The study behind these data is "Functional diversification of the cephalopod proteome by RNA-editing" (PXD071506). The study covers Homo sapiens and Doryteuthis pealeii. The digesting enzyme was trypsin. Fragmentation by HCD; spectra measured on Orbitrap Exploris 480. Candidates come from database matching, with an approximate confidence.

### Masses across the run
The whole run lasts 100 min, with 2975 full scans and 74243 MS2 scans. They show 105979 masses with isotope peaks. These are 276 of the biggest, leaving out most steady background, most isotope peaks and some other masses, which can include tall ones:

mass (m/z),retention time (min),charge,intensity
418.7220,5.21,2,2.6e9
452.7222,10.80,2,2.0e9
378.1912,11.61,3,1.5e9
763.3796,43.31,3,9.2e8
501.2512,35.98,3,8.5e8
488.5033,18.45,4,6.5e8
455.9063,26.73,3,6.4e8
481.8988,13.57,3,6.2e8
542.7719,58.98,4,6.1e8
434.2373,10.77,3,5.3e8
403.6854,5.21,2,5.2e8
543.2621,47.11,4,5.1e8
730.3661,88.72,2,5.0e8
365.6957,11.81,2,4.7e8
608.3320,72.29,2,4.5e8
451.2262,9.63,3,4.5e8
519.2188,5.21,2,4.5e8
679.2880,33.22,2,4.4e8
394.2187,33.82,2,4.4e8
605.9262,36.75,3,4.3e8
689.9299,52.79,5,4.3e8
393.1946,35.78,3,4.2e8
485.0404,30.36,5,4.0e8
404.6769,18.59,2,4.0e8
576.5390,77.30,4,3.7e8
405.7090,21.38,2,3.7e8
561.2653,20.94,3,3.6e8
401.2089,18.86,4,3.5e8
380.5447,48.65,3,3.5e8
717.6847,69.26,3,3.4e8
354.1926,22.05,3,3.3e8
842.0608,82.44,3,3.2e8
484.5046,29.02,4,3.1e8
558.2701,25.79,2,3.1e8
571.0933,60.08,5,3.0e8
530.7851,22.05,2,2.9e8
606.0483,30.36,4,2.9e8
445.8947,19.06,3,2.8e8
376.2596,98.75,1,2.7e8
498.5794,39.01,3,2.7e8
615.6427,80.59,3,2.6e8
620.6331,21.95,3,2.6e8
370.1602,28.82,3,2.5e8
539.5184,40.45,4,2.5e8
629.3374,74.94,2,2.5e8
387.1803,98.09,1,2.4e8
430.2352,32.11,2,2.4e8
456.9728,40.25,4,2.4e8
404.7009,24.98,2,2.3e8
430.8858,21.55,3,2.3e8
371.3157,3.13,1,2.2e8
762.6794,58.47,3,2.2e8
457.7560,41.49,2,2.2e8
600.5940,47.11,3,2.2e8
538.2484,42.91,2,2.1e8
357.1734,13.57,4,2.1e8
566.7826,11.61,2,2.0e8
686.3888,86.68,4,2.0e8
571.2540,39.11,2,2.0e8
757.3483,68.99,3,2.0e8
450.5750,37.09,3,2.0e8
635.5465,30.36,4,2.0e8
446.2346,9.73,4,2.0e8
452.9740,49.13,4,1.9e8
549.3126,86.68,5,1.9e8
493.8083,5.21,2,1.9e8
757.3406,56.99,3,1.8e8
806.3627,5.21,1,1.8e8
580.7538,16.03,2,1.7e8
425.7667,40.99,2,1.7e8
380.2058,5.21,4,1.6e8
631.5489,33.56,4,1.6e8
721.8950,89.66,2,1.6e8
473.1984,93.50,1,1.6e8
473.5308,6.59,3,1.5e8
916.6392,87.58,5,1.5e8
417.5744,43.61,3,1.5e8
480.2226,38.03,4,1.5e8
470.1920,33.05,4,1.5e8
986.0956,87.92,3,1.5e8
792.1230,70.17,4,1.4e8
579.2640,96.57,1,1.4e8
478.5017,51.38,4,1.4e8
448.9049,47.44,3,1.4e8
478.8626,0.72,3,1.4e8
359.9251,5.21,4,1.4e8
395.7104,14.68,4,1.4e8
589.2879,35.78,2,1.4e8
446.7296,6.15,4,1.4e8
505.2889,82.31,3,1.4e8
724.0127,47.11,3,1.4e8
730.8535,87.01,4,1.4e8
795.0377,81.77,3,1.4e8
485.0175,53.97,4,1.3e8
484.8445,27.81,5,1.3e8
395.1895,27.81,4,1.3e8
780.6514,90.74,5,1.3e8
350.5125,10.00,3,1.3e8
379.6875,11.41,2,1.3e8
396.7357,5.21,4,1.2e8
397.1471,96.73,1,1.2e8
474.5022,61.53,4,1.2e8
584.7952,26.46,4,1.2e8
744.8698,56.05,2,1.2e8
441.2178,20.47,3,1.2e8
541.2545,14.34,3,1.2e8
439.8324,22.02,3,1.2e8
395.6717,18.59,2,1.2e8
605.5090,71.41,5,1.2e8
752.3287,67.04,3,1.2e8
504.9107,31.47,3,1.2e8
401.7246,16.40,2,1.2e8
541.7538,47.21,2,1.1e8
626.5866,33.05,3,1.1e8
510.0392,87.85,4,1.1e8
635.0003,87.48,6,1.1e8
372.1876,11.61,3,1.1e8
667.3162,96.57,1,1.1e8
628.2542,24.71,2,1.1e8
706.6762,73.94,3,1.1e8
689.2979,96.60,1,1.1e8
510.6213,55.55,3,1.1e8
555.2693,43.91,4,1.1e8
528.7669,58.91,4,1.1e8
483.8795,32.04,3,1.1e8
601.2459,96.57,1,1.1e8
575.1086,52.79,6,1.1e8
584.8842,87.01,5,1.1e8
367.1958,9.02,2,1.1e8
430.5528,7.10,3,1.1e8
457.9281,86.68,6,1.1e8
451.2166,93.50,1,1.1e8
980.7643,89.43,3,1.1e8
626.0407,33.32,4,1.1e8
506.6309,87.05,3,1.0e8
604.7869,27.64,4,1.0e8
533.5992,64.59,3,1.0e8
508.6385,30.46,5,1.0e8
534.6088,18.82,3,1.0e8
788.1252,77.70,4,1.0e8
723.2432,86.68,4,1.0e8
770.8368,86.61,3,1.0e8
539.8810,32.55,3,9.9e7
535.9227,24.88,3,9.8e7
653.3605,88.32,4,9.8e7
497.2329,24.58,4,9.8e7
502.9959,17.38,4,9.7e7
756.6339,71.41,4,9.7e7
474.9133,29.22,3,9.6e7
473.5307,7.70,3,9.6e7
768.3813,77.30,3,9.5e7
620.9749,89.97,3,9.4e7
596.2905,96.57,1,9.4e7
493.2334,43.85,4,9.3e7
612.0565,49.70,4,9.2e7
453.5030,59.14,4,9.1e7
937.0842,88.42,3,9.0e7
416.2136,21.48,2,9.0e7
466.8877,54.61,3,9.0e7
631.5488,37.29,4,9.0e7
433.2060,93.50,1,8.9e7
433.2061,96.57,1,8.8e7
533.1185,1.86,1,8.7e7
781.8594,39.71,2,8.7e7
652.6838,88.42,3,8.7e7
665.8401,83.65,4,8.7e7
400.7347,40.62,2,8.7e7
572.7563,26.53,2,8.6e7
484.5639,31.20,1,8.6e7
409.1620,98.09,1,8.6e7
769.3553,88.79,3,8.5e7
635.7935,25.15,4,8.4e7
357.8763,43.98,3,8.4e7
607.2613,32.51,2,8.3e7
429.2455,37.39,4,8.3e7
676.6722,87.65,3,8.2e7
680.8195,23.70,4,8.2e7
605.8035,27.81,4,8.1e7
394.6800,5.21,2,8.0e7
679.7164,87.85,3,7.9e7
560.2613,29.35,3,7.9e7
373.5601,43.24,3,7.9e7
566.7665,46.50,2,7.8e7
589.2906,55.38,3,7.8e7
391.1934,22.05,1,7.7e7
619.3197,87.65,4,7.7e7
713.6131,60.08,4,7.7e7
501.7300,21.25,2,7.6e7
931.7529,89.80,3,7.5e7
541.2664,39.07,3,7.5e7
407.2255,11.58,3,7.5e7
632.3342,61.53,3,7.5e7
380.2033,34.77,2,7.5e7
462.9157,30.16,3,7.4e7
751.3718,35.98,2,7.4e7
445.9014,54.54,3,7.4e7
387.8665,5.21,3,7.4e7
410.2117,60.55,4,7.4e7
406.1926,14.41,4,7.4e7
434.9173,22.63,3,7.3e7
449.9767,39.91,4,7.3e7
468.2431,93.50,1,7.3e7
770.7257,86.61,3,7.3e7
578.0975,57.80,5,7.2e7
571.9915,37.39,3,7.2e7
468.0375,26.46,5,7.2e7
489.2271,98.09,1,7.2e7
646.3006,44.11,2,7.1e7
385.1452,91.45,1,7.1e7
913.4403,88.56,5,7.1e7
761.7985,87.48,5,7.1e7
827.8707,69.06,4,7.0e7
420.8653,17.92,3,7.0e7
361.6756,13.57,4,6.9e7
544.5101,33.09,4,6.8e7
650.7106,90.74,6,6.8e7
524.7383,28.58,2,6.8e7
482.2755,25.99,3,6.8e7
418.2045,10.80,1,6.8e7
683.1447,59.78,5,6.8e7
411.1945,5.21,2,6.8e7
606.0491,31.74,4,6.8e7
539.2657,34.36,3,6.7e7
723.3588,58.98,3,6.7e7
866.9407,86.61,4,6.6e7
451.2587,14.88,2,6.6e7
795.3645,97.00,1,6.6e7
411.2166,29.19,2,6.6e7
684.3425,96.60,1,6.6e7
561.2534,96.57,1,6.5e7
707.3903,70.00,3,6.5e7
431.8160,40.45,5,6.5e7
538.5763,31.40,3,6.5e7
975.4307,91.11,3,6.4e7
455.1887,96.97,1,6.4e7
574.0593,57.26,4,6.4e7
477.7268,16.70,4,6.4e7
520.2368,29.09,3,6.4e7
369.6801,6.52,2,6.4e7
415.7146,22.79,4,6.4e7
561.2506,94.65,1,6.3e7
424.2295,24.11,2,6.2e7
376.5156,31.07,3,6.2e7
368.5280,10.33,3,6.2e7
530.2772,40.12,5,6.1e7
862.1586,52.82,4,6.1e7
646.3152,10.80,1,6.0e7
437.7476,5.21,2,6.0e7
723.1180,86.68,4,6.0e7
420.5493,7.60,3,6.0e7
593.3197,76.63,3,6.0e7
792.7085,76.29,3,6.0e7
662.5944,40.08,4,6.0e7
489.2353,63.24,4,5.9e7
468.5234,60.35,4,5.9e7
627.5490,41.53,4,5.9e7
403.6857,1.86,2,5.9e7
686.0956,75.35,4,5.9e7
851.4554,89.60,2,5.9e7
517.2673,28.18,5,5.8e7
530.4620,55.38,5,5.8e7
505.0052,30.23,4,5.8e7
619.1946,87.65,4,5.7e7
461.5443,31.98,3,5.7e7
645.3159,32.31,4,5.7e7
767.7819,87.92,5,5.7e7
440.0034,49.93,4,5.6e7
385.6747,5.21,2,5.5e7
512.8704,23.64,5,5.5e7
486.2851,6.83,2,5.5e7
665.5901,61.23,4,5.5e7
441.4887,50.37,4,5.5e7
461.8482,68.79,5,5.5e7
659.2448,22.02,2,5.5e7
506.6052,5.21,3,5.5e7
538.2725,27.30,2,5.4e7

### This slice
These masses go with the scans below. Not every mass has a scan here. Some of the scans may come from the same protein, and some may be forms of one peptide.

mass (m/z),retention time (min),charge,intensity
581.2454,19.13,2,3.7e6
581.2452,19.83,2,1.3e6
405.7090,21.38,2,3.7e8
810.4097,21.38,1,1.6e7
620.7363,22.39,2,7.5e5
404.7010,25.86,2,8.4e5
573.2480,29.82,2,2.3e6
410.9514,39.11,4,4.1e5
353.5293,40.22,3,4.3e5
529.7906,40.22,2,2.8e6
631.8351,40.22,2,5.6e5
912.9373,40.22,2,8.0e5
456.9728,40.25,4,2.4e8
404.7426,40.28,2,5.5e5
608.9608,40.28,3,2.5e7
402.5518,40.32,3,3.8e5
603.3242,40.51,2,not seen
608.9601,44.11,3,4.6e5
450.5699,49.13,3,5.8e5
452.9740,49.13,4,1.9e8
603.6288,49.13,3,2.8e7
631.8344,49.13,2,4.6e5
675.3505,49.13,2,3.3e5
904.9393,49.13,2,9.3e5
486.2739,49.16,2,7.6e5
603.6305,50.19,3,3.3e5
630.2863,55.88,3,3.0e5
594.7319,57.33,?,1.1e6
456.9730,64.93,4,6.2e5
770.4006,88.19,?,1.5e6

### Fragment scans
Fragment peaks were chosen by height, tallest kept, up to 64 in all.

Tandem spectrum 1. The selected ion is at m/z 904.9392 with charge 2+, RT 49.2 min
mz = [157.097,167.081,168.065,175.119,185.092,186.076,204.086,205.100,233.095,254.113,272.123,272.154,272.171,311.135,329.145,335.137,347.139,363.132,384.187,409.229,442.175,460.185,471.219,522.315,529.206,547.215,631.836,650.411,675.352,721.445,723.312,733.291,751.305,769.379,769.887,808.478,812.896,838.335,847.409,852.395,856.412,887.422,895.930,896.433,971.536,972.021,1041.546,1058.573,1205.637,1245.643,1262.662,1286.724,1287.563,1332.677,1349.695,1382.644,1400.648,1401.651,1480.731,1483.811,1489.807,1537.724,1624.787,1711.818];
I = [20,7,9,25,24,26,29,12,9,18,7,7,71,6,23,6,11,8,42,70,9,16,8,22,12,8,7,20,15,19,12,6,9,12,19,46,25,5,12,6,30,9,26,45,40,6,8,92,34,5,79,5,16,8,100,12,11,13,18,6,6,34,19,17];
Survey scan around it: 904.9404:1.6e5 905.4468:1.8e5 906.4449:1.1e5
Peak identities: y1 +R 175.119; y2 +P 272.171; y3 +H 409.229; y4 +I 522.315; y5 +K 650.411; y6 +A 721.445; y7 +S 808.478; y8 +Y 971.536; y9 +S 1058.573; y10 +F 1205.637; y11 +G 1262.662; y11^2 631.836; y12 +S 1349.695; y12^2 675.352; y13 +M 1480.731; y14^2 +G 769.379; y15 +S 1624.787; y15^2 812.896; y16 +S 1711.818; y16^2 856.412; b2 +PS 185.092; b3 +S 272.123; b4 +G 329.145; b5 +M 460.185; b6 +S 547.215; b8 +GF 751.305; b9 +S 838.335; b13 1287.563; b14 +I 1400.648; y9-NH3 1041.546; y11-NH3 1245.643; y12-NH3 1332.677; y16-H2O^2 847.409; b2-H2O 167.081; b3-H2O 254.113; b4-H2O 311.135; b5-H2O 442.175; b6-H2O 529.206; b8-H2O 733.291; b14-H2O 1382.644; a2 157.097; a8 723.312; p-H2O^2 895.930; p-NH3^2 896.433; int SSGM 363.132; y14^2 iso1 769.887; b14 iso1 1401.651
Candidates:
1. PSSGMSGFSYSAKIHPR (near certain, 99%)
Source protein: 70 kDa neurofilament protein (Q01241, Doryteuthis pealeii)

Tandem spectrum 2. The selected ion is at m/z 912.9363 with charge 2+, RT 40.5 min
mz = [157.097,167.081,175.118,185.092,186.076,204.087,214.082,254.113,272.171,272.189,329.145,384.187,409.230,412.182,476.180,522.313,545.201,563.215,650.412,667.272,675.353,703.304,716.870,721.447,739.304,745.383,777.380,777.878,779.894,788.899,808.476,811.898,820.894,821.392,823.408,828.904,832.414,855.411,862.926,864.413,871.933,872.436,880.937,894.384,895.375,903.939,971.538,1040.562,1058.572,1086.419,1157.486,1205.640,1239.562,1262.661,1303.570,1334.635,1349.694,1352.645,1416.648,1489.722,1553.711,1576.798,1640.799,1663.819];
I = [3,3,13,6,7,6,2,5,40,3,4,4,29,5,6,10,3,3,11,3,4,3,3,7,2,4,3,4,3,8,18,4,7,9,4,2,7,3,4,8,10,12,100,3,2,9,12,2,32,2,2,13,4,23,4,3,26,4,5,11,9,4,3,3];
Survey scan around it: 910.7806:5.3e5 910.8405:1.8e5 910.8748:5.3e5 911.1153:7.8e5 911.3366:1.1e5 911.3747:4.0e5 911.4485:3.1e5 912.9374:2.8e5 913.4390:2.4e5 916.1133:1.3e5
Relative to scan 1, the neutral mass is about 15.99 Da heavier. Shared peaks include scan 1's y6, y7, y8, y9, y10, y11, y12 and y12^2. Shifted by that mass, divided by the ion's charge: scan 1's b5 to 476.180, b6 to 563.215, b13 to 1303.570, b14 to 1416.648, y14^2 to 777.380.
Peak identities: y1 +R 175.118; y2 +P 272.171; y3 +H 409.230; y4 +I 522.313; y5 +K 650.412; y6 +A 721.447; y7 +S 808.476; y8 +Y 971.538; y9 +S 1058.572; y10 +F 1205.640; y11 +G 1262.661; y12 +S 1349.694; y12^2 675.353; y14^2 +GM[Oxidation] 777.380; y15^2 +S 820.894; y16^2 +S 864.413; b2 +PS 185.092; b4 +SG 329.145; b5 +M[Oxidation] 476.180; b6 +S 563.215; b13 1303.570; b14 +I 1416.648; b15 +H 1553.711; y9-H2O 1040.562; y14-CH4SO^2 745.383; y15-CH4SO^2 788.899; y16-CH4SO 1663.819; y16-CH4SO^2 832.414; y16-H2O^2 855.411; b2-H2O 167.081; b3-H2O 254.113; b5-CH4SO 412.182; b6-H2O 545.201; b8-CH4SO 703.304; b11-H2O 1086.419; b13-CH4SO 1239.562; b14-CH4SO 1352.645; a2 157.097; p-CH4SO^2 880.937; p-H2O^2 903.939; y14^2 iso1 777.878; y15^2 iso1 821.392
Candidates:
1. PSSGM[Oxidation]SGFSYSAKIHPR (near certain, 99%)
Source protein: 70 kDa neurofilament protein (Q01241, Doryteuthis pealeii)

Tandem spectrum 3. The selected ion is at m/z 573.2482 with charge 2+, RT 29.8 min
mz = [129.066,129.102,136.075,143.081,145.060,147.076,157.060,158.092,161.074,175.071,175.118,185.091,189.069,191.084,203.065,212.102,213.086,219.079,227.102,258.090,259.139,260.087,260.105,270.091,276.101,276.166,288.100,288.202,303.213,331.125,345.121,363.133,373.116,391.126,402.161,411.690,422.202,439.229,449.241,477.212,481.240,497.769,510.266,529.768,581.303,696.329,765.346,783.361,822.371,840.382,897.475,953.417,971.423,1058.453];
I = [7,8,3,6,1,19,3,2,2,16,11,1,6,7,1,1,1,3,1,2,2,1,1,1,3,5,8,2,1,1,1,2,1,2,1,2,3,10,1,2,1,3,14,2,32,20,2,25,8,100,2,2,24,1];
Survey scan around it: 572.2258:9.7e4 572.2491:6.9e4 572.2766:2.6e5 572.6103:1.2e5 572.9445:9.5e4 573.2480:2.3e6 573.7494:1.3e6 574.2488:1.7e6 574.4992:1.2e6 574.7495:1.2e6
Peak identities: y1 +R 175.118; y2 +T 276.166; y3 +Y 439.229; y4 +A 510.266; y5 +A 581.303; y6 +N[Deamidated] 696.329; y7 +S 783.361; y8 +G 840.382; y9 +M 971.423; y10 +S 1058.453; b2 +SS 175.071; b4 +MG 363.133; y1-NH3 158.092; y2-NH3 259.139; y3-NH3 422.202; y7-H2O 765.346; y8-H2O 822.371; y8-H2O^2 411.690; y9-H2O 953.417; y9-H2O^2 477.212; b2-H2O 157.060; b3-H2O 288.100; b4-H2O 345.121; a2 147.076; int AA 143.081; int GS 145.060; int MG-CO 161.074; int MG 189.069; int SM-CO 191.084; int SN[Deamidated] 203.065; int SM 219.079; int SMG-H2O 258.090; int GSN[Deamidated] 260.087; int SMG 276.101; int GSN[Deamidated]A 331.125; int MGSN[Deamidated] 391.126; Imm-Y 136.075
Candidates:
1. SSMGSN[Deamidated]AAYTR (near certain, 99%)
Source protein: 70 kDa neurofilament protein (Q01241, Doryteuthis pealeii)

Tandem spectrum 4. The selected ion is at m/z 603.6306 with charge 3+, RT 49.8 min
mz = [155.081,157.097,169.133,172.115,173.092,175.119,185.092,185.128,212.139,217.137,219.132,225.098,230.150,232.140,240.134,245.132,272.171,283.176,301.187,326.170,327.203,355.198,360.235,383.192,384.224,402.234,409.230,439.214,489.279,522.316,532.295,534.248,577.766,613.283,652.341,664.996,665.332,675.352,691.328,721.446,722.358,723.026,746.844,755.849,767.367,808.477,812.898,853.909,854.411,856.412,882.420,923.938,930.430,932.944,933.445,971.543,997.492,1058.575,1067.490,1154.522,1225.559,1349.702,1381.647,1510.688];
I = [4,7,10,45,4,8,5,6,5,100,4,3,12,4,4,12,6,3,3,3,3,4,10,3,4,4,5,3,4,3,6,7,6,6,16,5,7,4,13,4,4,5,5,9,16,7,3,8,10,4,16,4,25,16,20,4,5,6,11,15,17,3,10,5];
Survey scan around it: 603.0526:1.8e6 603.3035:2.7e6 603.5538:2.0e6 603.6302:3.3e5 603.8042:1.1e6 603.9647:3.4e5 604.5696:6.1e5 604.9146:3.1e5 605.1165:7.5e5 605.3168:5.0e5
The same neutral mass as scan 1, at another charge. The peaks in common include that scan's y6, y7, y8, y9, y12, y12^2, y15^2 and y16^2.
Peak identities: y1 +R 175.119; y2 +P 272.171; y3 +H 409.230; y4 +I 522.316; y6 +AK 721.446; y7 +S 808.477; y8 +Y 971.543; y9 +S 1058.575; y12 +SGF 1349.702; y12^2 675.352; y15^2 +SGM 812.898; y16^2 +S 856.412; b2 +PS 185.092; a2 157.097
Candidates:
1. PSSGMSGFSYSAKIHPR (very likely, 90%)
Source protein: 70 kDa neurofilament protein (Q01241, Doryteuthis pealeii)

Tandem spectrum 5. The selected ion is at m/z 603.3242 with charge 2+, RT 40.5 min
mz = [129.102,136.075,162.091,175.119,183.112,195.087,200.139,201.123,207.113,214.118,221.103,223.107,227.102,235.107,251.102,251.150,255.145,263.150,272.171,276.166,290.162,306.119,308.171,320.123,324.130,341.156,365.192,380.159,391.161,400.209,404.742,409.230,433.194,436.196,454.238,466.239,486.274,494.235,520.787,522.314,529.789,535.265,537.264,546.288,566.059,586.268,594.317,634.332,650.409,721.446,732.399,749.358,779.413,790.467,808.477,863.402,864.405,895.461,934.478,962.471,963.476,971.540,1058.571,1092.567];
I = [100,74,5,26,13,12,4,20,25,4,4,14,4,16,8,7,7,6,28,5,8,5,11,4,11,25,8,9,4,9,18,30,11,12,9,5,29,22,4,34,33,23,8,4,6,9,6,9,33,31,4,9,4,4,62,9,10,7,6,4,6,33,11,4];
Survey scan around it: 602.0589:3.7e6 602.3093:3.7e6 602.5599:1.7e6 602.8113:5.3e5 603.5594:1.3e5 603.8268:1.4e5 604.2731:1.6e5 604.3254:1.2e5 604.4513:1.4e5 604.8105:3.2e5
Compared with scan 1, this peptide measures about 603.23 Da lighter. Shared peaks include scan 1's y2, y3, y4, y5, y6, y7, y8 and y9. Shifted by that mass: that scan's b9 to 235.107 (b2 here).
Peak identities: y1 +R 175.119; y2 +P 272.171; y3 +H 409.230; y4 +I 522.314; y5 +K 650.409; y6 +A 721.446; y7 +S 808.477; y7^2 404.742; y8 +Y 971.540; y8^2 486.274; y9 +S 1058.571; y9^2 529.789; b2 +FS 235.107; b8 934.478; y2-NH3 255.145; y7-H2O 790.467; y9-H2O^2 520.787; b3-H2O 380.159; b7-H2O 779.413; a2 207.113; p-H2O^2 594.317; int AK 200.139; int SY-CO 223.107; int SY 251.102; int IH 251.150; Imm-Y 136.075
Candidates:
1. FSYSAKIHPR (near certain, 99%)
Source protein: 70 kDa neurofilament protein (Q01241, Doryteuthis pealeii)

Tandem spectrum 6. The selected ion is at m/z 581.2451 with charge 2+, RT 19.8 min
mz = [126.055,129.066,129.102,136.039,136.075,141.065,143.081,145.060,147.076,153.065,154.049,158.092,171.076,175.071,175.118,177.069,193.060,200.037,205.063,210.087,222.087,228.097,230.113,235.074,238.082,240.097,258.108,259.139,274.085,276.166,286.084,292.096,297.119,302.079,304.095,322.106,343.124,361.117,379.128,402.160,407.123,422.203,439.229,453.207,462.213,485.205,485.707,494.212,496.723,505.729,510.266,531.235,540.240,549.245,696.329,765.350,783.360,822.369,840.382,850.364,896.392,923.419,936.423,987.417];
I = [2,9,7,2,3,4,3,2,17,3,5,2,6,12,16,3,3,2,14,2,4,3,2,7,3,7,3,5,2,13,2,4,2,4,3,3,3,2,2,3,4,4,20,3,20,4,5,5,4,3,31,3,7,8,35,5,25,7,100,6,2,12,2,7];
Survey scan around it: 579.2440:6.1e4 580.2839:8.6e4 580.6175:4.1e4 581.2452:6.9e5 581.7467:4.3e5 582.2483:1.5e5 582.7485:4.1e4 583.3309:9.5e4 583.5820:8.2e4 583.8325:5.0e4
Against scan 3, this peptide measures about 15.99 Da heavier. Recurring here: scan 3's b2, y1, y2, y3, y4, y6, y7 and y8. Moved by the same mass: scan 3's b4 to 379.128, y9 to 987.417.
Peak identities: y1 +R 175.118; y2 +T 276.166; y3 +Y 439.229; y4 +A 510.266; y6 +N[Deamidated]A 696.329; y7 +S 783.360; y8 +G 840.382; y9 +M[Oxidation] 987.417; y9^2 494.212; b2 +SS 175.071; b3 +M[Oxidation] 322.106; b4 +G 379.128; y1-NH3 158.092; y2-NH3 259.139; y3-NH3 422.203; y7-H2O 765.350; y8-H2O 822.369; y9-CH4SO 923.419; y9-CH4SO^2 462.213; y9-H2O^2 485.205; b3-CH4SO 258.108; b3-H2O 304.095; b4-H2O 361.117; b5-CH4SO 402.160; a2 147.076; p-CH4SO^2 549.245; int AA 143.081; int GS 145.060; int M[Oxidation]G-CO 177.069; int M[Oxidation]G 205.063; int SM[Oxidation] 235.074; int SM[Oxidation]G-H2O 274.085; int SM[Oxidation]G 292.096; int M[Oxidation]GSN[Deamidated] 407.123; Imm-Y 136.075; y9-H2O^2 iso1 485.707
Candidates:
1. SSM[Oxidation]GSN[Deamidated]AAYTR (very likely, 95%)
Source protein: 70 kDa neurofilament protein (Q01241, Doryteuthis pealeii)

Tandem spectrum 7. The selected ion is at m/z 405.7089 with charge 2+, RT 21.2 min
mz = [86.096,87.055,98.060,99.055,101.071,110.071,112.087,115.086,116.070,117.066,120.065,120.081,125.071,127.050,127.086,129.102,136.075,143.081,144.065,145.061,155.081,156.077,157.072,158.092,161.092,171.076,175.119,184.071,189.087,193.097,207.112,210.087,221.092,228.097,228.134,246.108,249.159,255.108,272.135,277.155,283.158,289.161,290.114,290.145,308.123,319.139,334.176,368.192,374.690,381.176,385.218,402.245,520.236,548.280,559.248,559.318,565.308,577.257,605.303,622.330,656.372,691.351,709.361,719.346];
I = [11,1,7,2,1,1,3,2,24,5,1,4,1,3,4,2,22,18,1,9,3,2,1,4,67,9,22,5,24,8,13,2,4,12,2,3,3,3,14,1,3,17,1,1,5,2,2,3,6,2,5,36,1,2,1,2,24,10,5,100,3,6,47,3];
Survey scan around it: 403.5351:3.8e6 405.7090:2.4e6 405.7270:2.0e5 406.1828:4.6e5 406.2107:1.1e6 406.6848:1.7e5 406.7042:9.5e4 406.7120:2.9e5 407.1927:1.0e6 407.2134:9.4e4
Peak identities: y1 +R 175.119; y2 +N 289.161; y3 +I 402.245; y4 +Y 565.308; y4^2 283.158; y5 +G 622.330; y6 +S 709.361; b2 +TS 189.087; b3 +G 246.108; y1-NH3 158.092; y2-NH3 272.135; y3-NH3 385.218; y4-NH3 548.280; y5-NH3 605.303; y6-H2O 691.351; b2-H2O 171.076; b3-H2O 228.097; a2 161.092; int SG-CO 117.066; int SG-H2O 127.050; int SG 145.061; int GY-CO 193.097; int GY 221.092; int IN 228.134; int YI-CO 249.159; int YI 277.155; int SGY-H2O 290.114; int SGY 308.123; int GYI 334.176; Imm-L/I 86.096; Imm-N 87.055; Imm-R-NH3 112.087; Imm-Y 136.075
Candidates:
1. TSGYINR (near certain, 99%)
Source protein: 70 kDa neurofilament protein (Q01241, Doryteuthis pealeii)

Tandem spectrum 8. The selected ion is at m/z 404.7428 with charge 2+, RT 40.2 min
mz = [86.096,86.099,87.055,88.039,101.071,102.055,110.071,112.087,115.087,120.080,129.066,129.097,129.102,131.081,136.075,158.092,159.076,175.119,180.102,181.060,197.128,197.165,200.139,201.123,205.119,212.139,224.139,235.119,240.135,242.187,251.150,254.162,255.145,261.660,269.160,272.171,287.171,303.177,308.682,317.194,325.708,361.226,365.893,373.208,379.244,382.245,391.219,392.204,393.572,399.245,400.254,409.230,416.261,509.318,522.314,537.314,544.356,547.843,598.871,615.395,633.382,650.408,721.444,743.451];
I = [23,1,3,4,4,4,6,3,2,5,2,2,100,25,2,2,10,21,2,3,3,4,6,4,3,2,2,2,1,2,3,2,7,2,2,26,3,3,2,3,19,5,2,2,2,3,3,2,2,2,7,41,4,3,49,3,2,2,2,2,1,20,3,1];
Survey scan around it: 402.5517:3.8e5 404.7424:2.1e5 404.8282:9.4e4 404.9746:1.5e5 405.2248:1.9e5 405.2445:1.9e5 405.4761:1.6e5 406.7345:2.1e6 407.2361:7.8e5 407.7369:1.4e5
Compared with scan 5, this peptide measures about 397.16 Da lighter. Shared peaks include that scan's y1, y2, y3, y4, y5 and y6. Shifted by that mass: scan 5's b8 to 537.314 (b5 here).
Peak identities: y1 +R 175.119; y2 +P 272.171; y3 +H 409.230; y4 +I 522.314; y4^2 261.660; y5 +K 650.408; y5^2 325.708; y6 +A 721.444; y6^2 361.226; b2 +SA 159.076; b3 +K 287.171; b4 +I 400.254; b5 +H 537.314; b5^2 269.160; y1-NH3 158.092; y2-H2O 254.162; y2-NH3 255.145; y3-H2O 391.219; y3-NH3 392.204; y5-NH3 633.382; y5-NH3^2 317.194; b4-H2O 382.245; b6-H2O^2 308.682; a2 131.081; a5 509.318; int AK 200.139; int HP 235.119; int KI 242.187; int IH 251.150; int KIH 379.244; Imm-L/I 86.096; Imm-H 110.071; Imm-R-NH3 112.087
Candidates:
1. SAKIHPR (near certain, 99%)
Source protein: 70 kDa neurofilament protein (Q01241, Doryteuthis pealeii)

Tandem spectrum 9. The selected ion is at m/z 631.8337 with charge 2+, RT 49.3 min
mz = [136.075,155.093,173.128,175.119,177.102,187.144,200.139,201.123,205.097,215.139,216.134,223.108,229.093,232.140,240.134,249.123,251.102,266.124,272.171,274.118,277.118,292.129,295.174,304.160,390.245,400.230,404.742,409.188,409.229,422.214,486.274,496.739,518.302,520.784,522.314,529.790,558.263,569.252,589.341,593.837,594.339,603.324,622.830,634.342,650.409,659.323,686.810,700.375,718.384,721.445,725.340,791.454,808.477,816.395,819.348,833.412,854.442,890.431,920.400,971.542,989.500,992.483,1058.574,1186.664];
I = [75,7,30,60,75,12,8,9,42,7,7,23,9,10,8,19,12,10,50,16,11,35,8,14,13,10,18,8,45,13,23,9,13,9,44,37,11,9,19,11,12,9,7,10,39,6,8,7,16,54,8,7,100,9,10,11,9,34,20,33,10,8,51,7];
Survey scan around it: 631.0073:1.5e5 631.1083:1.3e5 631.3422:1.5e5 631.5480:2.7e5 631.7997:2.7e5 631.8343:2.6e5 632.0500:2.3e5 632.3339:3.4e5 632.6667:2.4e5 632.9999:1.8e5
Against scan 5, this peptide measures about 57.02 Da heavier. Recurring here: scan 5's y5, y6, y7, y7^2, y8, y8^2, y9 and y9^2. Shifted by that mass: that scan's b2 to 292.129 (b3 here).
Peak identities: y1 +R 175.119; y2 +P 272.171; y3 +H 409.229; y4 +I 522.314; y5 +K 650.409; y6 +A 721.445; y7 +S 808.477; y7^2 404.742; y8 +Y 971.542; y8^2 486.274; y9 +S 1058.574; y9^2 529.790; y10^2 +F 603.324; b2 +GF 205.097; b3 +S 292.129; b8 854.442; y7-NH3 791.454; y9-H2O^2 520.784; b3-H2O 274.118; a2 177.102; p-H2O^2 622.830; int AK 200.139; int SY-CO 223.108; int SY 251.102; Imm-Y 136.075
Candidates:
1. GFSYSAKIHPR (near certain, 99%)
Source protein: 70 kDa neurofilament protein (Q01241, Doryteuthis pealeii)

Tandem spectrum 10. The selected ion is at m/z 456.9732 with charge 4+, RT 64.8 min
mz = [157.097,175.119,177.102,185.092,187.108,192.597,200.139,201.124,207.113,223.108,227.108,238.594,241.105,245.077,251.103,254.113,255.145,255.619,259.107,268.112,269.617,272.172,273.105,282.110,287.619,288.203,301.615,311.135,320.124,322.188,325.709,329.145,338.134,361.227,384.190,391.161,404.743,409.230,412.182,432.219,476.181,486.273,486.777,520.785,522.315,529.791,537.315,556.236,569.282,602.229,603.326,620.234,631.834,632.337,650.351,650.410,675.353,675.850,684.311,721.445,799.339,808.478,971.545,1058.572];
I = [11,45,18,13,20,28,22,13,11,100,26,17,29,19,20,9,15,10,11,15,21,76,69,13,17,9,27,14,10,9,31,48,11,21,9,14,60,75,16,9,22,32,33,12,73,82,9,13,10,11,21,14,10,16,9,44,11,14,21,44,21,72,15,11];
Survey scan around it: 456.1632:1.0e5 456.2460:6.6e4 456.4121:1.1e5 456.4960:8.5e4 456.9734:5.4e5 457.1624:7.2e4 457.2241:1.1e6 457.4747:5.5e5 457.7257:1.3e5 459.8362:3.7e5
The same neutral mass as scan 2, at another charge, but 24 min later. The peaks in common include scan 2's y3, y4, y5, y6, y7, y8, y9 and y12^2.
Peak identities: y1 +R 175.119; y2 +P 272.172; y3 +H 409.230; y4 +I 522.315; y5 +K 650.410; y5^2 325.709; y6 +A 721.445; y6^2 361.227; y7 +S 808.478; y7^2 404.743; y8 +Y 971.545; y8^2 486.273; y9 +S 1058.572; y9^2 529.791; y10^2 +F 603.326; y11^2 +G 631.834; y12^2 +S 675.353; b2 +PS 185.092; b4 +SG 329.145; b5 +M[Oxidation] 476.181; b7 +SG 620.234; y2-NH3 255.145; y9-H2O^2 520.785; b3-H2O 254.113; b4-H2O 311.135; b5-CH4SO 412.182; b7-CH4SO 556.236; b7-H2O 602.229; a2 157.097; int AK 200.139; int SY-CO 223.108; int SY 251.103; int SYS-H2O 320.124; int SYS 338.134; y8^2 iso1 486.777; y12^2 iso1 675.850
Candidates:
1. PSSGM[Oxidation]SGFSYSAKIHPR (near certain, 99%)
Source protein: 70 kDa neurofilament protein (Q01241, Doryteuthis pealeii)

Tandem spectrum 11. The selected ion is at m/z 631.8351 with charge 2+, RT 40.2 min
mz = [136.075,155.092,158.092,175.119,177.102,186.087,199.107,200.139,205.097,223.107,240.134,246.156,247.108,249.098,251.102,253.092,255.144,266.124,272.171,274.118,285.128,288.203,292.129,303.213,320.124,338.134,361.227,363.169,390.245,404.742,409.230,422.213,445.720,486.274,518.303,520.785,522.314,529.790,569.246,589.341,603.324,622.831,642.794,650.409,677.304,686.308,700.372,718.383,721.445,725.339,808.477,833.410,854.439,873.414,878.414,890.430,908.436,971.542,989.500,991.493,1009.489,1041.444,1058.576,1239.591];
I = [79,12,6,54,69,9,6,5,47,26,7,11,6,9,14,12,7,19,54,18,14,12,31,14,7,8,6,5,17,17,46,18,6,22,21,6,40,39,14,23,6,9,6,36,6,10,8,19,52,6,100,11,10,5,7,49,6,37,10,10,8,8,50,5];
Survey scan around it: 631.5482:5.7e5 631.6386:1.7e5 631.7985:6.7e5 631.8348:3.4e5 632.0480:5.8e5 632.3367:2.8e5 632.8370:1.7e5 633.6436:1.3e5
The same precursor as scan 9, but 9 min earlier. Shared peaks include scan 9's y6, y7, y7^2, y8, y8^2, y9, y9^2 and y10^2.
Peak identities: y1 +R 175.119; y2 +P 272.171; y3 +H 409.230; y4 +I 522.314; y5 +K 650.409; y6 +A 721.445; y6^2 361.227; y7 +S 808.477; y7^2 404.742; y8 +Y 971.542; y8^2 486.274; y9 +S 1058.576; y9^2 529.790; y10^2 +F 603.324; b2 +GF 205.097; b3 +S 292.129; b8 854.439; b9 +H 991.493; y1-NH3 158.092; y2-NH3 255.144; y9-H2O^2 520.785; b3-H2O 274.118; a2 177.102; p-H2O^2 622.831; int AK 200.139; int SY-CO 223.107; int SY 251.102; int SYS-H2O 320.124; int SYS 338.134; Imm-Y 136.075
Candidates:
1. GFSYSAKIHPR (near certain, 99%)
Source protein: 70 kDa neurofilament protein (Q01241, Doryteuthis pealeii)

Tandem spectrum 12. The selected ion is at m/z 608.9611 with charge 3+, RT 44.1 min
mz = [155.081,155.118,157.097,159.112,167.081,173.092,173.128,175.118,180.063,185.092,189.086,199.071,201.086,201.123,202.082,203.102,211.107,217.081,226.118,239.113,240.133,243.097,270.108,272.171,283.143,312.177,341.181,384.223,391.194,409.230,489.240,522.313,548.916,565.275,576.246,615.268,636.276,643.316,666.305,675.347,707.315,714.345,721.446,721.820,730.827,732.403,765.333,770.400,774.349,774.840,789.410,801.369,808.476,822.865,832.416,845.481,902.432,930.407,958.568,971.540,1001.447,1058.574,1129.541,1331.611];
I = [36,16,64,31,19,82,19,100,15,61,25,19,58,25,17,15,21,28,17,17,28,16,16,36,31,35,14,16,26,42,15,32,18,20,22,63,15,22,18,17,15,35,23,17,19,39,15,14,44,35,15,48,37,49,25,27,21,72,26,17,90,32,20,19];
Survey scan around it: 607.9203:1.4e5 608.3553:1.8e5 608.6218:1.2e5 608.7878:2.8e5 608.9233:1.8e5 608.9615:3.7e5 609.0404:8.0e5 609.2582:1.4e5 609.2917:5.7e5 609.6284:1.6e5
The same neutral mass as scan 10, at another charge, but 21 min earlier. Recurring here: scan 10's y2, y3, y4, y6, y7, y8, y9 and y12^2.
Peak identities: y1 +R 175.118; y2 +P 272.171; y3 +H 409.230; y4 +I 522.313; y6 +AK 721.446; y7 +S 808.476; y8 +Y 971.540; y9 +S 1058.574; y12^2 +SGF 675.347; b2 +PS 185.092; b2-H2O 167.081; a2 157.097
Candidates:
1. PSSGM[Oxidation]SGFSYSAKIHPR (near certain, 98%)
Source protein: 70 kDa neurofilament protein (Q01241, Doryteuthis pealeii)

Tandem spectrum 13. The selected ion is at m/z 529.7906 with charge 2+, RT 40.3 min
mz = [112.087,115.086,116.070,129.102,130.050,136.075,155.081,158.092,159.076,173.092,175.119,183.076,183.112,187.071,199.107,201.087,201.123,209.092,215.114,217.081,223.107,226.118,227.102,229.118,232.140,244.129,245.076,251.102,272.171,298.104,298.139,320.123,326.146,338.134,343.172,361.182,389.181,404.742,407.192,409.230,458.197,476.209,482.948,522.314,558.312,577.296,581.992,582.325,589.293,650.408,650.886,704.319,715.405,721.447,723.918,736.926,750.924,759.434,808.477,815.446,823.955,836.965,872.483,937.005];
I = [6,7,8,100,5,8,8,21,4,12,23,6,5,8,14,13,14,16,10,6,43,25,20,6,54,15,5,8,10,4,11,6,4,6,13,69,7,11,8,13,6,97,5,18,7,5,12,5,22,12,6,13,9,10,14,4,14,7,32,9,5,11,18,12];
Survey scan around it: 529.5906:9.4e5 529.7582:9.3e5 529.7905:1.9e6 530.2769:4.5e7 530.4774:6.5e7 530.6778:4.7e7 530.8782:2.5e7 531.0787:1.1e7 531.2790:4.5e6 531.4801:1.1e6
Relative to scan 5, this peptide measures about 147.07 Da lighter. Shared peaks include that scan's y1, y2, y3, y4, y5, y6, y7 and y7^2.
Peak identities: y1 +R 175.119; y2 +P 272.171; y3 +H 409.230; y4 +I 522.314; y5 +K 650.408; y6 +A 721.447; y7 +S 808.477; y7^2 404.742; b2 +SY 251.102; b3 +S 338.134; y1-NH3 158.092; b3-H2O 320.123; a2 223.107; Imm-R-NH3 112.087; Imm-Y 136.075
Candidates:
1. SYSAKIHPR (near certain, 99%)
Source protein: 70 kDa neurofilament protein (Q01241, Doryteuthis pealeii)

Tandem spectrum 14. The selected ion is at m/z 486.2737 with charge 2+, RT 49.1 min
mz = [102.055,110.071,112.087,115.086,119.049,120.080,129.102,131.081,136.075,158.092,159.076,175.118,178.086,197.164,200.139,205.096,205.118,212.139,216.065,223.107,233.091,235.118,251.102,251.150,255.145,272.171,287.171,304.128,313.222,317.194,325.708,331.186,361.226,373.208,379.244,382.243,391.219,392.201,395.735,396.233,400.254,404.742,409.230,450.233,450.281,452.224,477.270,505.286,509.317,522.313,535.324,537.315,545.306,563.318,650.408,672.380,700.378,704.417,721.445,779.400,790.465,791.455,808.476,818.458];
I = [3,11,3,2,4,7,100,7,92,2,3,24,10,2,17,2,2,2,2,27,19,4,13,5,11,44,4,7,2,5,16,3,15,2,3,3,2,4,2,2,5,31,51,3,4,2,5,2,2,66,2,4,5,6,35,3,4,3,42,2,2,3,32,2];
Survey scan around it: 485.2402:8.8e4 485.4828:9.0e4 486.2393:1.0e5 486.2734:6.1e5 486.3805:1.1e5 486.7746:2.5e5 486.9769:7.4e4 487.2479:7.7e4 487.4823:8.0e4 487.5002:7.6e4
Against scan 13, this peptide measures about 87.03 Da lighter. The peaks in common include scan 13's y1, y2, y3, y4, y5, y6, y7 and y7^2. Moved by the same mass: scan 13's b3 to 251.102 (b2 here).
Peak identities: y1 +R 175.118; y2 +P 272.171; y3 +H 409.230; y4 +I 522.313; y5 +K 650.408; y5^2 325.708; y6 +A 721.445; y6^2 361.226; y7 +S 808.476; y7^2 404.742; b2 +YS 251.102; b4 +AK 450.233; b5 +I 563.318; b6 +H 700.378; y1-NH3 158.092; y2-NH3 255.145; y3-H2O 391.219; y3-NH3 392.201; y4-NH3 505.286; y5-NH3^2 317.194; y6-NH3 704.417; y7-H2O 790.465; y7-NH3 791.455; y7-H2O^2 395.735; y7-NH3^2 396.233; b2-H2O 233.091; b3-H2O 304.128; b5-H2O 545.306; a2 223.107; a5 535.324; a6 672.380; p-H2O^2 477.270; int SA-CO 131.081; int SA 159.076; int AK 200.139; int HP 235.118; int IH 251.150; int SAK 287.171; int AKI 313.222; int KIH 379.244; int SAKI 400.254; int AKIH 450.281; Imm-H 110.071; Imm-R-NH3 112.087; Imm-Y 136.075
Candidates:
1. YSAKIHPR (near certain, 99%)
Source protein: 70 kDa neurofilament protein (Q01241, Doryteuthis pealeii)

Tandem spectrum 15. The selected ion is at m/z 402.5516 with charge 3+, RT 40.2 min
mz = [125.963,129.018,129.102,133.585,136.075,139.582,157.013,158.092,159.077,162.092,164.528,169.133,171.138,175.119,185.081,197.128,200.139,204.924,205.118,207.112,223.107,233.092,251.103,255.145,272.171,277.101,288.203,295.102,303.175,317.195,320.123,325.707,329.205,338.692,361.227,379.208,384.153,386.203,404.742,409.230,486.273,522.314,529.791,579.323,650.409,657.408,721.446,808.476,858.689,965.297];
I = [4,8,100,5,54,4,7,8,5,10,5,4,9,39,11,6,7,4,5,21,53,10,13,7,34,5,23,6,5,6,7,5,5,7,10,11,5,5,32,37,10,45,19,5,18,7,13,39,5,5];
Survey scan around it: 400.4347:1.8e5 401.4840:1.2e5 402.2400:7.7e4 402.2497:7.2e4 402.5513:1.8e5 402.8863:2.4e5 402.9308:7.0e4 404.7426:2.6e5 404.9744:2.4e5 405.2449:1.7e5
The same neutral mass as scan 5, in a different charge state and at about the same time. Shared peaks include scan 5's y3, y4, y5, y6, y7, y7^2, y8^2 and y9^2.
Peak identities: y1 +R 175.119; y2 +P 272.171; y3 +H 409.230; y3^2 205.118; y4 +I 522.314; y5 +K 650.409; y5^2 325.707; y6 +A 721.446; y6^2 361.227; y7 +S 808.476; y7^2 404.742; y8^2 +Y 486.273; y9^2 +S 529.791; y1-NH3 158.092; y2-NH3 255.145; y5-NH3^2 317.195; a2 207.112; int SA 159.077; int AK 200.139; int SY-CO 223.107; int SY-H2O 233.092; int SY 251.103; Imm-Y 136.075
Candidates:
1. FSYSAKIHPR (near certain, 99%)
Source protein: 70 kDa neurofilament protein (Q01241, Doryteuthis pealeii)

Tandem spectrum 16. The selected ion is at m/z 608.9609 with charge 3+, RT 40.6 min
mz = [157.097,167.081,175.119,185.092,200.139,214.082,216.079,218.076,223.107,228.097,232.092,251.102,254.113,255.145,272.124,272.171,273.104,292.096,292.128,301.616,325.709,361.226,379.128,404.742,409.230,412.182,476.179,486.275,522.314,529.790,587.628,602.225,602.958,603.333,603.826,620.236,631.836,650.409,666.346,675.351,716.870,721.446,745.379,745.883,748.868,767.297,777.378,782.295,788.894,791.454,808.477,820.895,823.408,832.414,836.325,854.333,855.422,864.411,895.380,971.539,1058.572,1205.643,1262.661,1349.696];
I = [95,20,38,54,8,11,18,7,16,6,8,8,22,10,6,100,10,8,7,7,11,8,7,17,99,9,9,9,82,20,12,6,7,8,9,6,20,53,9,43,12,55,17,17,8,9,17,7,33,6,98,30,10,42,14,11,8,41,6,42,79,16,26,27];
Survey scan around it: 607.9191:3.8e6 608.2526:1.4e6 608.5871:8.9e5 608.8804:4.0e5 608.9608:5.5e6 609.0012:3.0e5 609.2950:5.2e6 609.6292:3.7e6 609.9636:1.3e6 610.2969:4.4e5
The same precursor as scan 12, but 4 min earlier. The peaks in common include that scan's y2, y3, y4, y6, y7, y8, y9 and y12^2.
Peak identities: y1 +R 175.119; y2 +P 272.171; y3 +H 409.230; y4 +I 522.314; y5 +K 650.409; y5^2 325.709; y6 +A 721.446; y6^2 361.226; y7 +S 808.477; y7^2 404.742; y8 +Y 971.539; y8^2 486.275; y9 +S 1058.572; y9^2 529.790; y10 +F 1205.643; y11 +G 1262.661; y11^2 631.836; y12 +S 1349.696; y12^2 675.351; y13^2 +M[Oxidation] 748.868; y14^2 +G 777.378; y15^2 +S 820.895; y16^2 +S 864.411; b2 +PS 185.092; b3 +S 272.124; b5 +GM[Oxidation] 476.179; b7 +SG 620.236; b8 +F 767.297; b9 +S 854.333; y2-NH3 255.145; y7-NH3 791.454; y12-H2O^2 666.346; y13-CH4SO^2 716.870; y14-CH4SO^2 745.379; y15-CH4SO^2 788.894; y16-CH4SO^2 832.414; b2-H2O 167.081; b3-H2O 254.113; b5-CH4SO 412.182; b7-H2O 602.225; b9-H2O 836.325; a2 157.097; p-CH4SO^3 587.628; p-H2O^3 602.958; int AK 200.139; int SSG-H2O 214.082; int SY-CO 223.107; int SSG 232.092; int SY 251.102; int SGM[Oxidation] 292.096; int SGF 292.128; int SSGM[Oxidation] 379.128; y14-CH4SO^2 iso1 745.883
Candidates:
1. PSSGM[Oxidation]SGFSYSAKIHPR (near certain, 99%)
Source protein: 70 kDa neurofilament protein (Q01241, Doryteuthis pealeii)

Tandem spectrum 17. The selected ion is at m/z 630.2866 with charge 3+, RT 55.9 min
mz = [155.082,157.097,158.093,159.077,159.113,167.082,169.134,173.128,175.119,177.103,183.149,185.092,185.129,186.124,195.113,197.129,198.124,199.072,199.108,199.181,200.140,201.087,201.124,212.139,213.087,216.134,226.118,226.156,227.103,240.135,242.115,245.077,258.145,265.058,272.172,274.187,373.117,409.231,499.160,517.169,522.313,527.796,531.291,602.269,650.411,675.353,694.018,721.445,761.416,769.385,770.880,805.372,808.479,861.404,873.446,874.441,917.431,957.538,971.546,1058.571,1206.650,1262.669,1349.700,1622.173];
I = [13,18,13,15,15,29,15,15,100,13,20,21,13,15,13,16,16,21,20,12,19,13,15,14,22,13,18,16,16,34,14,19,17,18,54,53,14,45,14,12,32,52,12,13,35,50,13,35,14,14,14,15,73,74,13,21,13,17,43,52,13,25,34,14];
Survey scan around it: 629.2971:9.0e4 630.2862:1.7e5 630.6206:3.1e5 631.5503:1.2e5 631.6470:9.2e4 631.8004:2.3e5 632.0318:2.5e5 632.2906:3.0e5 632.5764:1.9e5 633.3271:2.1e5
Relative to scan 4, the neutral mass is about 79.97 Da heavier. Shared peaks include scan 4's y3, y4, y6, y7, y8, y9, y12 and y12^2.
Peak identities: y1 +R 175.119; y2 +P 272.172; y3 +H 409.231; y4 +I 522.313; y5 +K 650.411; y6 +A 721.445; y7 +S 808.479; y8 +Y 971.546; y9 +S 1058.571; y11 +GF 1262.669; y12 +S 1349.700; y12^2 675.353; y14^2 +GM 769.385; b2 +PS 185.092; y1-NH3 158.093; b2-H2O 167.082; a2 157.097; int SA 159.077; int AK 200.140
Candidates:
1. PSS[Phospho]GMSGFSYSAKIHPR (likely, 75%)
2. PS[Phospho]SGMSGFSYSAKIHPR (long shot, 25%)
These differ only in where the modification sits.
Source protein: 70 kDa neurofilament protein (Q01241, Doryteuthis pealeii)

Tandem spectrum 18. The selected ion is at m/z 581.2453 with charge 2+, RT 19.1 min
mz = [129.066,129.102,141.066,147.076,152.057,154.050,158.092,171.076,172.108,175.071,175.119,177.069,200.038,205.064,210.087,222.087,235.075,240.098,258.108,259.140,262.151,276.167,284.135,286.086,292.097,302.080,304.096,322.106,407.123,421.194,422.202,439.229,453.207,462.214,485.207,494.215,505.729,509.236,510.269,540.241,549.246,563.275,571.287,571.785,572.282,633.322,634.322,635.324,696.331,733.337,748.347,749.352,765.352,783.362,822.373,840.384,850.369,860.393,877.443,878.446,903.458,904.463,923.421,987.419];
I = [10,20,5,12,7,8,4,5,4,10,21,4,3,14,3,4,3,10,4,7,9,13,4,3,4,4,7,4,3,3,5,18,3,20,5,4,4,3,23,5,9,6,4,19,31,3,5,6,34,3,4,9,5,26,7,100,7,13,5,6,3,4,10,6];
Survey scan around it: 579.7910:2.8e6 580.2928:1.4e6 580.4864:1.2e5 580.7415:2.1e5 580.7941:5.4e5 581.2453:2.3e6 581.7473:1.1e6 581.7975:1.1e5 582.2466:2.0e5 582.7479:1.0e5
The same precursor as scan 6. Recurring here: scan 6's y2, y3, y4, y6, y7, y8, y9 and y9^2.
Peak identities: y1 +R 175.119; y2 +T 276.167; y3 +Y 439.229; y4 +A 510.269; y6 +N[Deamidated]A 696.331; y7 +S 783.362; y8 +G 840.384; y9 +M[Oxidation] 987.419; y9^2 494.215; b2 +SS 175.071; b3 +M[Oxidation] 322.106; y1-NH3 158.092; y2-NH3 259.140; y3-NH3 422.202; y7-H2O 765.352; y8-H2O 822.373; y9-CH4SO 923.421; y9-CH4SO^2 462.214; y9-H2O^2 485.207; b3-CH4SO 258.108; b3-H2O 304.096; a2 147.076; p-CH4SO^2 549.246; int M[Oxidation]G-CO 177.069; int M[Oxidation]G 205.064; int SM[Oxidation] 235.075; int SM[Oxidation]G 292.097; int M[Oxidation]GSN[Deamidated] 407.123
Candidates:
1. SSM[Oxidation]GSN[Deamidated]AAYTR (very likely, 95%)
Source protein: 70 kDa neurofilament protein (Q01241, Doryteuthis pealeii)

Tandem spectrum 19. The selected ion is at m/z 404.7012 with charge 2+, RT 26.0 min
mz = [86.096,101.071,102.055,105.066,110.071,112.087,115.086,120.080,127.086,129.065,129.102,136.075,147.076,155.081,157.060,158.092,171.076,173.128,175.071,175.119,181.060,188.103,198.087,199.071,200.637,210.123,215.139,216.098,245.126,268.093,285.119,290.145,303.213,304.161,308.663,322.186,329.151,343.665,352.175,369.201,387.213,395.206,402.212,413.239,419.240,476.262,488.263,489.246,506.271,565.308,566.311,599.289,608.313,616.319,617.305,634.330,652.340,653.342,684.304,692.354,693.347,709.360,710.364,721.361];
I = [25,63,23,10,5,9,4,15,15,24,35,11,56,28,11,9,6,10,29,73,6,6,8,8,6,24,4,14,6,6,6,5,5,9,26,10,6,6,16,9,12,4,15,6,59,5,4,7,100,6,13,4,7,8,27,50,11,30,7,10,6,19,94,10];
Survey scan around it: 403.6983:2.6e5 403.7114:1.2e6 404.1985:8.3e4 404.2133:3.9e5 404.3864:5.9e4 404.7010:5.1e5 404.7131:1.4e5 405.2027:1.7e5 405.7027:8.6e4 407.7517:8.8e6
Peak identities: y1 +R 175.119; y2 +F 322.186; y3 +P 419.240; y4 +S 506.271; y5 +Q 634.330; y6 +S 721.361; b2 +SS 175.071; y1-NH3 158.092; y3-NH3 402.212; y4-H2O 488.263; y4-NH3 489.246; y4-NH3^2 245.126; y5-H2O 616.319; y5-NH3 617.305; y5-H2O^2 308.663; y6-H2O^2 352.175; b2-H2O 157.060; b3-H2O 285.119; a2 147.076; int SQ-CO 188.103; int SQ-H2O 198.087; int SQ 216.098; Imm-Q 101.071; Imm-R-NH3 112.087; Imm-F 120.080
Candidates:
1. SSQSPFR (near certain, 99%)
Source protein: 70 kDa neurofilament protein (Q01241, Doryteuthis pealeii)

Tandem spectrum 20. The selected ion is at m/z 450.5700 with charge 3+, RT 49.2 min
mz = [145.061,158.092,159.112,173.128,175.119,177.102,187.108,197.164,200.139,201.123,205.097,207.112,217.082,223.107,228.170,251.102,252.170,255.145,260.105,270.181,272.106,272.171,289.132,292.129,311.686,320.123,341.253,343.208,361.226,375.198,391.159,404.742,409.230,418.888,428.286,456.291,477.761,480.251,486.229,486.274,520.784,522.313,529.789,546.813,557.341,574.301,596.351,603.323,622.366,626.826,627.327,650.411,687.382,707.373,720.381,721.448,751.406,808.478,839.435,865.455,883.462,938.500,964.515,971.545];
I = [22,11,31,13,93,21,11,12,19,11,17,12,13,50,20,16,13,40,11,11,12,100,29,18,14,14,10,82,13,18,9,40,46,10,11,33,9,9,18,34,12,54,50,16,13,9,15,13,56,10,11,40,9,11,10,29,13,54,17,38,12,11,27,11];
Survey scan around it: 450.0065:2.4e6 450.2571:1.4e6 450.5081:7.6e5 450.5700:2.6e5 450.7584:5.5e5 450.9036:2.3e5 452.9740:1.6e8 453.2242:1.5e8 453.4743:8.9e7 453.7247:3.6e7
Relative to scan 11, the neutral mass is about 87.03 Da heavier. Shared peaks include that scan's y6, y6^2, y7, y7^2, y8, y8^2, y9^2 and y10^2. Shifted by that mass: that scan's b2 to 292.129 (b3 here).
Peak identities: y1 +R 175.119; y2 +P 272.171; y3 +H 409.230; y4 +I 522.313; y5 +K 650.411; y6 +A 721.448; y6^2 361.226; y7 +S 808.478; y7^2 404.742; y8 +Y 971.545; y8^2 486.274; y9^2 +S 529.789; y10^2 +F 603.323; b2 +SG 145.061; b3 +F 292.129; y1-NH3 158.092; y2-NH3 255.145; y8-NH3^2 477.761; y9-H2O^2 520.784; int GF-CO 177.102; int AK 200.139; int GF 205.097; int SY-CO 223.107; int SY 251.102
Candidates:
1. SGFSYSAKIHPR (near certain, 99%)
Source protein: 70 kDa neurofilament protein (Q01241, Doryteuthis pealeii)

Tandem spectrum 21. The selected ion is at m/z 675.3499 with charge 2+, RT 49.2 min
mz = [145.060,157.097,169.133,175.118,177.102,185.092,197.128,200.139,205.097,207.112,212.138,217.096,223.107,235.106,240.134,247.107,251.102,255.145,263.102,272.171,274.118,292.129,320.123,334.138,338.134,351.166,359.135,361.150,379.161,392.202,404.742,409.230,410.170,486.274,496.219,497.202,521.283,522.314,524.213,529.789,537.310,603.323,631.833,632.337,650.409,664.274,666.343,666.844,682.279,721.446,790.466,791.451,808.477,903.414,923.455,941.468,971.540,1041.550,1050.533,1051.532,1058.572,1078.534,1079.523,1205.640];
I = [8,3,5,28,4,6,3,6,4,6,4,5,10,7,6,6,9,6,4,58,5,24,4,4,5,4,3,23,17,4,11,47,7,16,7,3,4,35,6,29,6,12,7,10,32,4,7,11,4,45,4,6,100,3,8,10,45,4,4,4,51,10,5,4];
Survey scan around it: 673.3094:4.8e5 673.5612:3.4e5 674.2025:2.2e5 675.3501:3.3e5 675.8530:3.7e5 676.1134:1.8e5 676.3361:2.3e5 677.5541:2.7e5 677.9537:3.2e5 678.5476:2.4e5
Same neutral mass as scan 20, in a different charge state and at about the same time. Recurring here: that scan's y5, y6, y7, y7^2, y8, y8^2, y9^2 and y10^2.
Peak identities: y1 +R 175.118; y2 +P 272.171; y3 +H 409.230; y4 +I 522.314; y5 +K 650.409; y6 +A 721.446; y7 +S 808.477; y7^2 404.742; y8 +Y 971.540; y8^2 486.274; y9 +S 1058.572; y9^2 529.789; y10 +F 1205.640; y10^2 603.323; y11^2 +G 631.833; b2 +SG 145.060; b3 +F 292.129; b4 +S 379.161; b9 941.468; b10 +H 1078.534; y2-NH3 255.145; y3-NH3 392.202; y7-H2O 790.466; y7-NH3 791.451; y9-NH3 1041.550; b3-H2O 274.118; b4-H2O 361.150; b5-H2O 524.213; b7-H2O 682.279; b9-H2O 923.455; a4 351.166; a10 1050.533; p-H2O^2 666.343; int GF-CO 177.102; int AK 200.139; int GF 205.097; int FS-CO 207.112; int FS-H2O 217.096; int SY-CO 223.107; int FS 235.106; int SY 251.102; int SYS-H2O 320.123; int SYS 338.134; y11^2 iso1 632.337; a10 iso1 1051.532
Candidates:
1. SGFSYSAKIHPR (near certain, 99%)
Source protein: 70 kDa neurofilament protein (Q01241, Doryteuthis pealeii)

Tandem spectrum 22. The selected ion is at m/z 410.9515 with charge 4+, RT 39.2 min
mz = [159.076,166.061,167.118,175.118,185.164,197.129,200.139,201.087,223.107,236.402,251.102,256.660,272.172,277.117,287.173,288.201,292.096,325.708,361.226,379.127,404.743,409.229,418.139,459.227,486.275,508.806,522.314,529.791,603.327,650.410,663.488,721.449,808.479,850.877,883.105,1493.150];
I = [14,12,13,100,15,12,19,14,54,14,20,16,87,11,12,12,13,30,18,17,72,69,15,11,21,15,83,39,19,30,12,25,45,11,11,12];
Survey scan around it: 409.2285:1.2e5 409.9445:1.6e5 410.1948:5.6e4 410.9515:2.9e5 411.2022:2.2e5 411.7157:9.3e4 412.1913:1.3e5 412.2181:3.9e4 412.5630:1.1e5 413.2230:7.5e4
Against scan 2, this peptide measures about 184.08 Da lighter. Shared peaks include scan 2's y1, y2, y3, y4, y5, y6 and y7. Shifted by that mass: that scan's b5 to 292.096 (b3 here), b6 to 379.127 (b4 here).
Peak identities: y1 +R 175.118; y2 +P 272.172; y3 +H 409.229; y4 +I 522.314; y5 +K 650.410; y5^2 325.708; y6 +A 721.449; y6^2 361.226; y7 +S 808.479; y7^2 404.743; y8^2 +Y 486.275; y9^2 +S 529.791; y10^2 +F 603.327; b3 +SGM[Oxidation] 292.096; b4 +S 379.127; b5-H2O 418.139; int SA 159.076; int AK 200.139; int SY-CO 223.107; int SY 251.102; int SAK 287.173
Candidates:
1. SGM[Oxidation]SGFSYSAKIHPR (near certain, 99%)
Source protein: 70 kDa neurofilament protein (Q01241, Doryteuthis pealeii)

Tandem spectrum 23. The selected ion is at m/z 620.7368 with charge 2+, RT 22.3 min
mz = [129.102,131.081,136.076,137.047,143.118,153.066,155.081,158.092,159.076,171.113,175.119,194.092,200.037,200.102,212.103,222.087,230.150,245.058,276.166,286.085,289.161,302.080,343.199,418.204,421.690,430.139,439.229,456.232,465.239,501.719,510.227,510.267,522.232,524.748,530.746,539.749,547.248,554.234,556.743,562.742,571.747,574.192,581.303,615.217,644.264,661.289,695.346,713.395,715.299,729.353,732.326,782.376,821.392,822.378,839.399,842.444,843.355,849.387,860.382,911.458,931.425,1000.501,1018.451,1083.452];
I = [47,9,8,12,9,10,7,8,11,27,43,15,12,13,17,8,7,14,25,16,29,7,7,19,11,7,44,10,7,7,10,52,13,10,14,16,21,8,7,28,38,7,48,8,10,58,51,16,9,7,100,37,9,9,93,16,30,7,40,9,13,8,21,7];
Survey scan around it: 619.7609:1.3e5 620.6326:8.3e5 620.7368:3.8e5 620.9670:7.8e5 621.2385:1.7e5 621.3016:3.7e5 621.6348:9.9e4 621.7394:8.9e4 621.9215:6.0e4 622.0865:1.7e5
Compared with scan 18, this peptide measures about 78.98 Da heavier. Shared peaks include that scan's y1, y2, y3 and y4.
Peak identities: y1 +R 175.119; y2 +T 276.166; y3 +Y 439.229; y4 +A 510.267; y5 +A 581.303; y6 +N 695.346; y7 +S 782.376; y8 +G 839.399; y1-NH3 158.092; y8-H2O 821.392; y8-NH3 822.378; p-H3PO4^2 571.747; Imm-Y 136.076
Candidates:
1. SS[Phospho]M[Oxidation]GSNAAYTR (likely, 65%)
2. S[Phospho]SM[Oxidation]GSNAAYTR (long shot, 35%)
These differ only in where the modification sits.
Source protein: 70 kDa neurofilament protein (Q01241, Doryteuthis pealeii)

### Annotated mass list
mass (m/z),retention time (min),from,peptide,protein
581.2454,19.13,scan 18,SSM[Oxidation]GSN[Deamidated]AAYTR,70 kDa neurofilament protein (Q01241)
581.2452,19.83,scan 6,SSM[Oxidation]GSN[Deamidated]AAYTR,70 kDa neurofilament protein (Q01241)
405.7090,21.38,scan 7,TSGYINR,70 kDa neurofilament protein (Q01241)
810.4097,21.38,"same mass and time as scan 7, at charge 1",TSGYINR,70 kDa neurofilament protein (Q01241)
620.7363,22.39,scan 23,SS[Phospho]M[Oxidation]GSNAAYTR (site uncertain),70 kDa neurofilament protein (Q01241)
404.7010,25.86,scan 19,SSQSPFR,70 kDa neurofilament protein (Q01241)
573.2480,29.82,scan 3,SSMGSN[Deamidated]AAYTR,70 kDa neurofilament protein (Q01241)
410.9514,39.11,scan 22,SGM[Oxidation]SGFSYSAKIHPR,70 kDa neurofilament protein (Q01241)
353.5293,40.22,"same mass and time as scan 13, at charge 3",SYSAKIHPR,70 kDa neurofilament protein (Q01241)
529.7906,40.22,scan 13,SYSAKIHPR,70 kDa neurofilament protein (Q01241)
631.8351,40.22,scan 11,GFSYSAKIHPR,70 kDa neurofilament protein (Q01241)
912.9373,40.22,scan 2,PSSGM[Oxidation]SGFSYSAKIHPR,70 kDa neurofilament protein (Q01241)
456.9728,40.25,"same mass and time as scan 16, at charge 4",PSSGM[Oxidation]SGFSYSAKIHPR,70 kDa neurofilament protein (Q01241)
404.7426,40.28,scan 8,SAKIHPR,70 kDa neurofilament protein (Q01241)
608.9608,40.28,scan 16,PSSGM[Oxidation]SGFSYSAKIHPR,70 kDa neurofilament protein (Q01241)
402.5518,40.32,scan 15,FSYSAKIHPR,70 kDa neurofilament protein (Q01241)
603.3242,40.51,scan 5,FSYSAKIHPR,70 kDa neurofilament protein (Q01241)
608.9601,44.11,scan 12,PSSGM[Oxidation]SGFSYSAKIHPR,70 kDa neurofilament protein (Q01241)
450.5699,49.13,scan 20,SGFSYSAKIHPR,70 kDa neurofilament protein (Q01241)
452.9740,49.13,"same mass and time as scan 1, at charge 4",PSSGMSGFSYSAKIHPR,70 kDa neurofilament protein (Q01241)
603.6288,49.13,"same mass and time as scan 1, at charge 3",PSSGMSGFSYSAKIHPR,70 kDa neurofilament protein (Q01241)
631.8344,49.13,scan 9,GFSYSAKIHPR,70 kDa neurofilament protein (Q01241)
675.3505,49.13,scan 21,SGFSYSAKIHPR,70 kDa neurofilament protein (Q01241)
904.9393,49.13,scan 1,PSSGMSGFSYSAKIHPR,70 kDa neurofilament protein (Q01241)
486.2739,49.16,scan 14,YSAKIHPR,70 kDa neurofilament protein (Q01241)
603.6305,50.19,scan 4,PSSGMSGFSYSAKIHPR,70 kDa neurofilament protein (Q01241)
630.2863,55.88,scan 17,PSS[Phospho]GMSGFSYSAKIHPR (site uncertain),70 kDa neurofilament protein (Q01241)
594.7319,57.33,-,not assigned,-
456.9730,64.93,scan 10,PSSGM[Oxidation]SGFSYSAKIHPR,70 kDa neurofilament protein (Q01241)
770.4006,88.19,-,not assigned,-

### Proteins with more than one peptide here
- Scans 1, 2, 3, 4, 5, 6, 7, 8, 9, 10, 11, 12, 13, 14, 15, 16, 17, 18, 19, 20, 21, 22 and 23: 11 peptides of 70 kDa neurofilament protein (Q01241, Doryteuthis pealeii). These scans cover residues 22-63 of its 615 residues.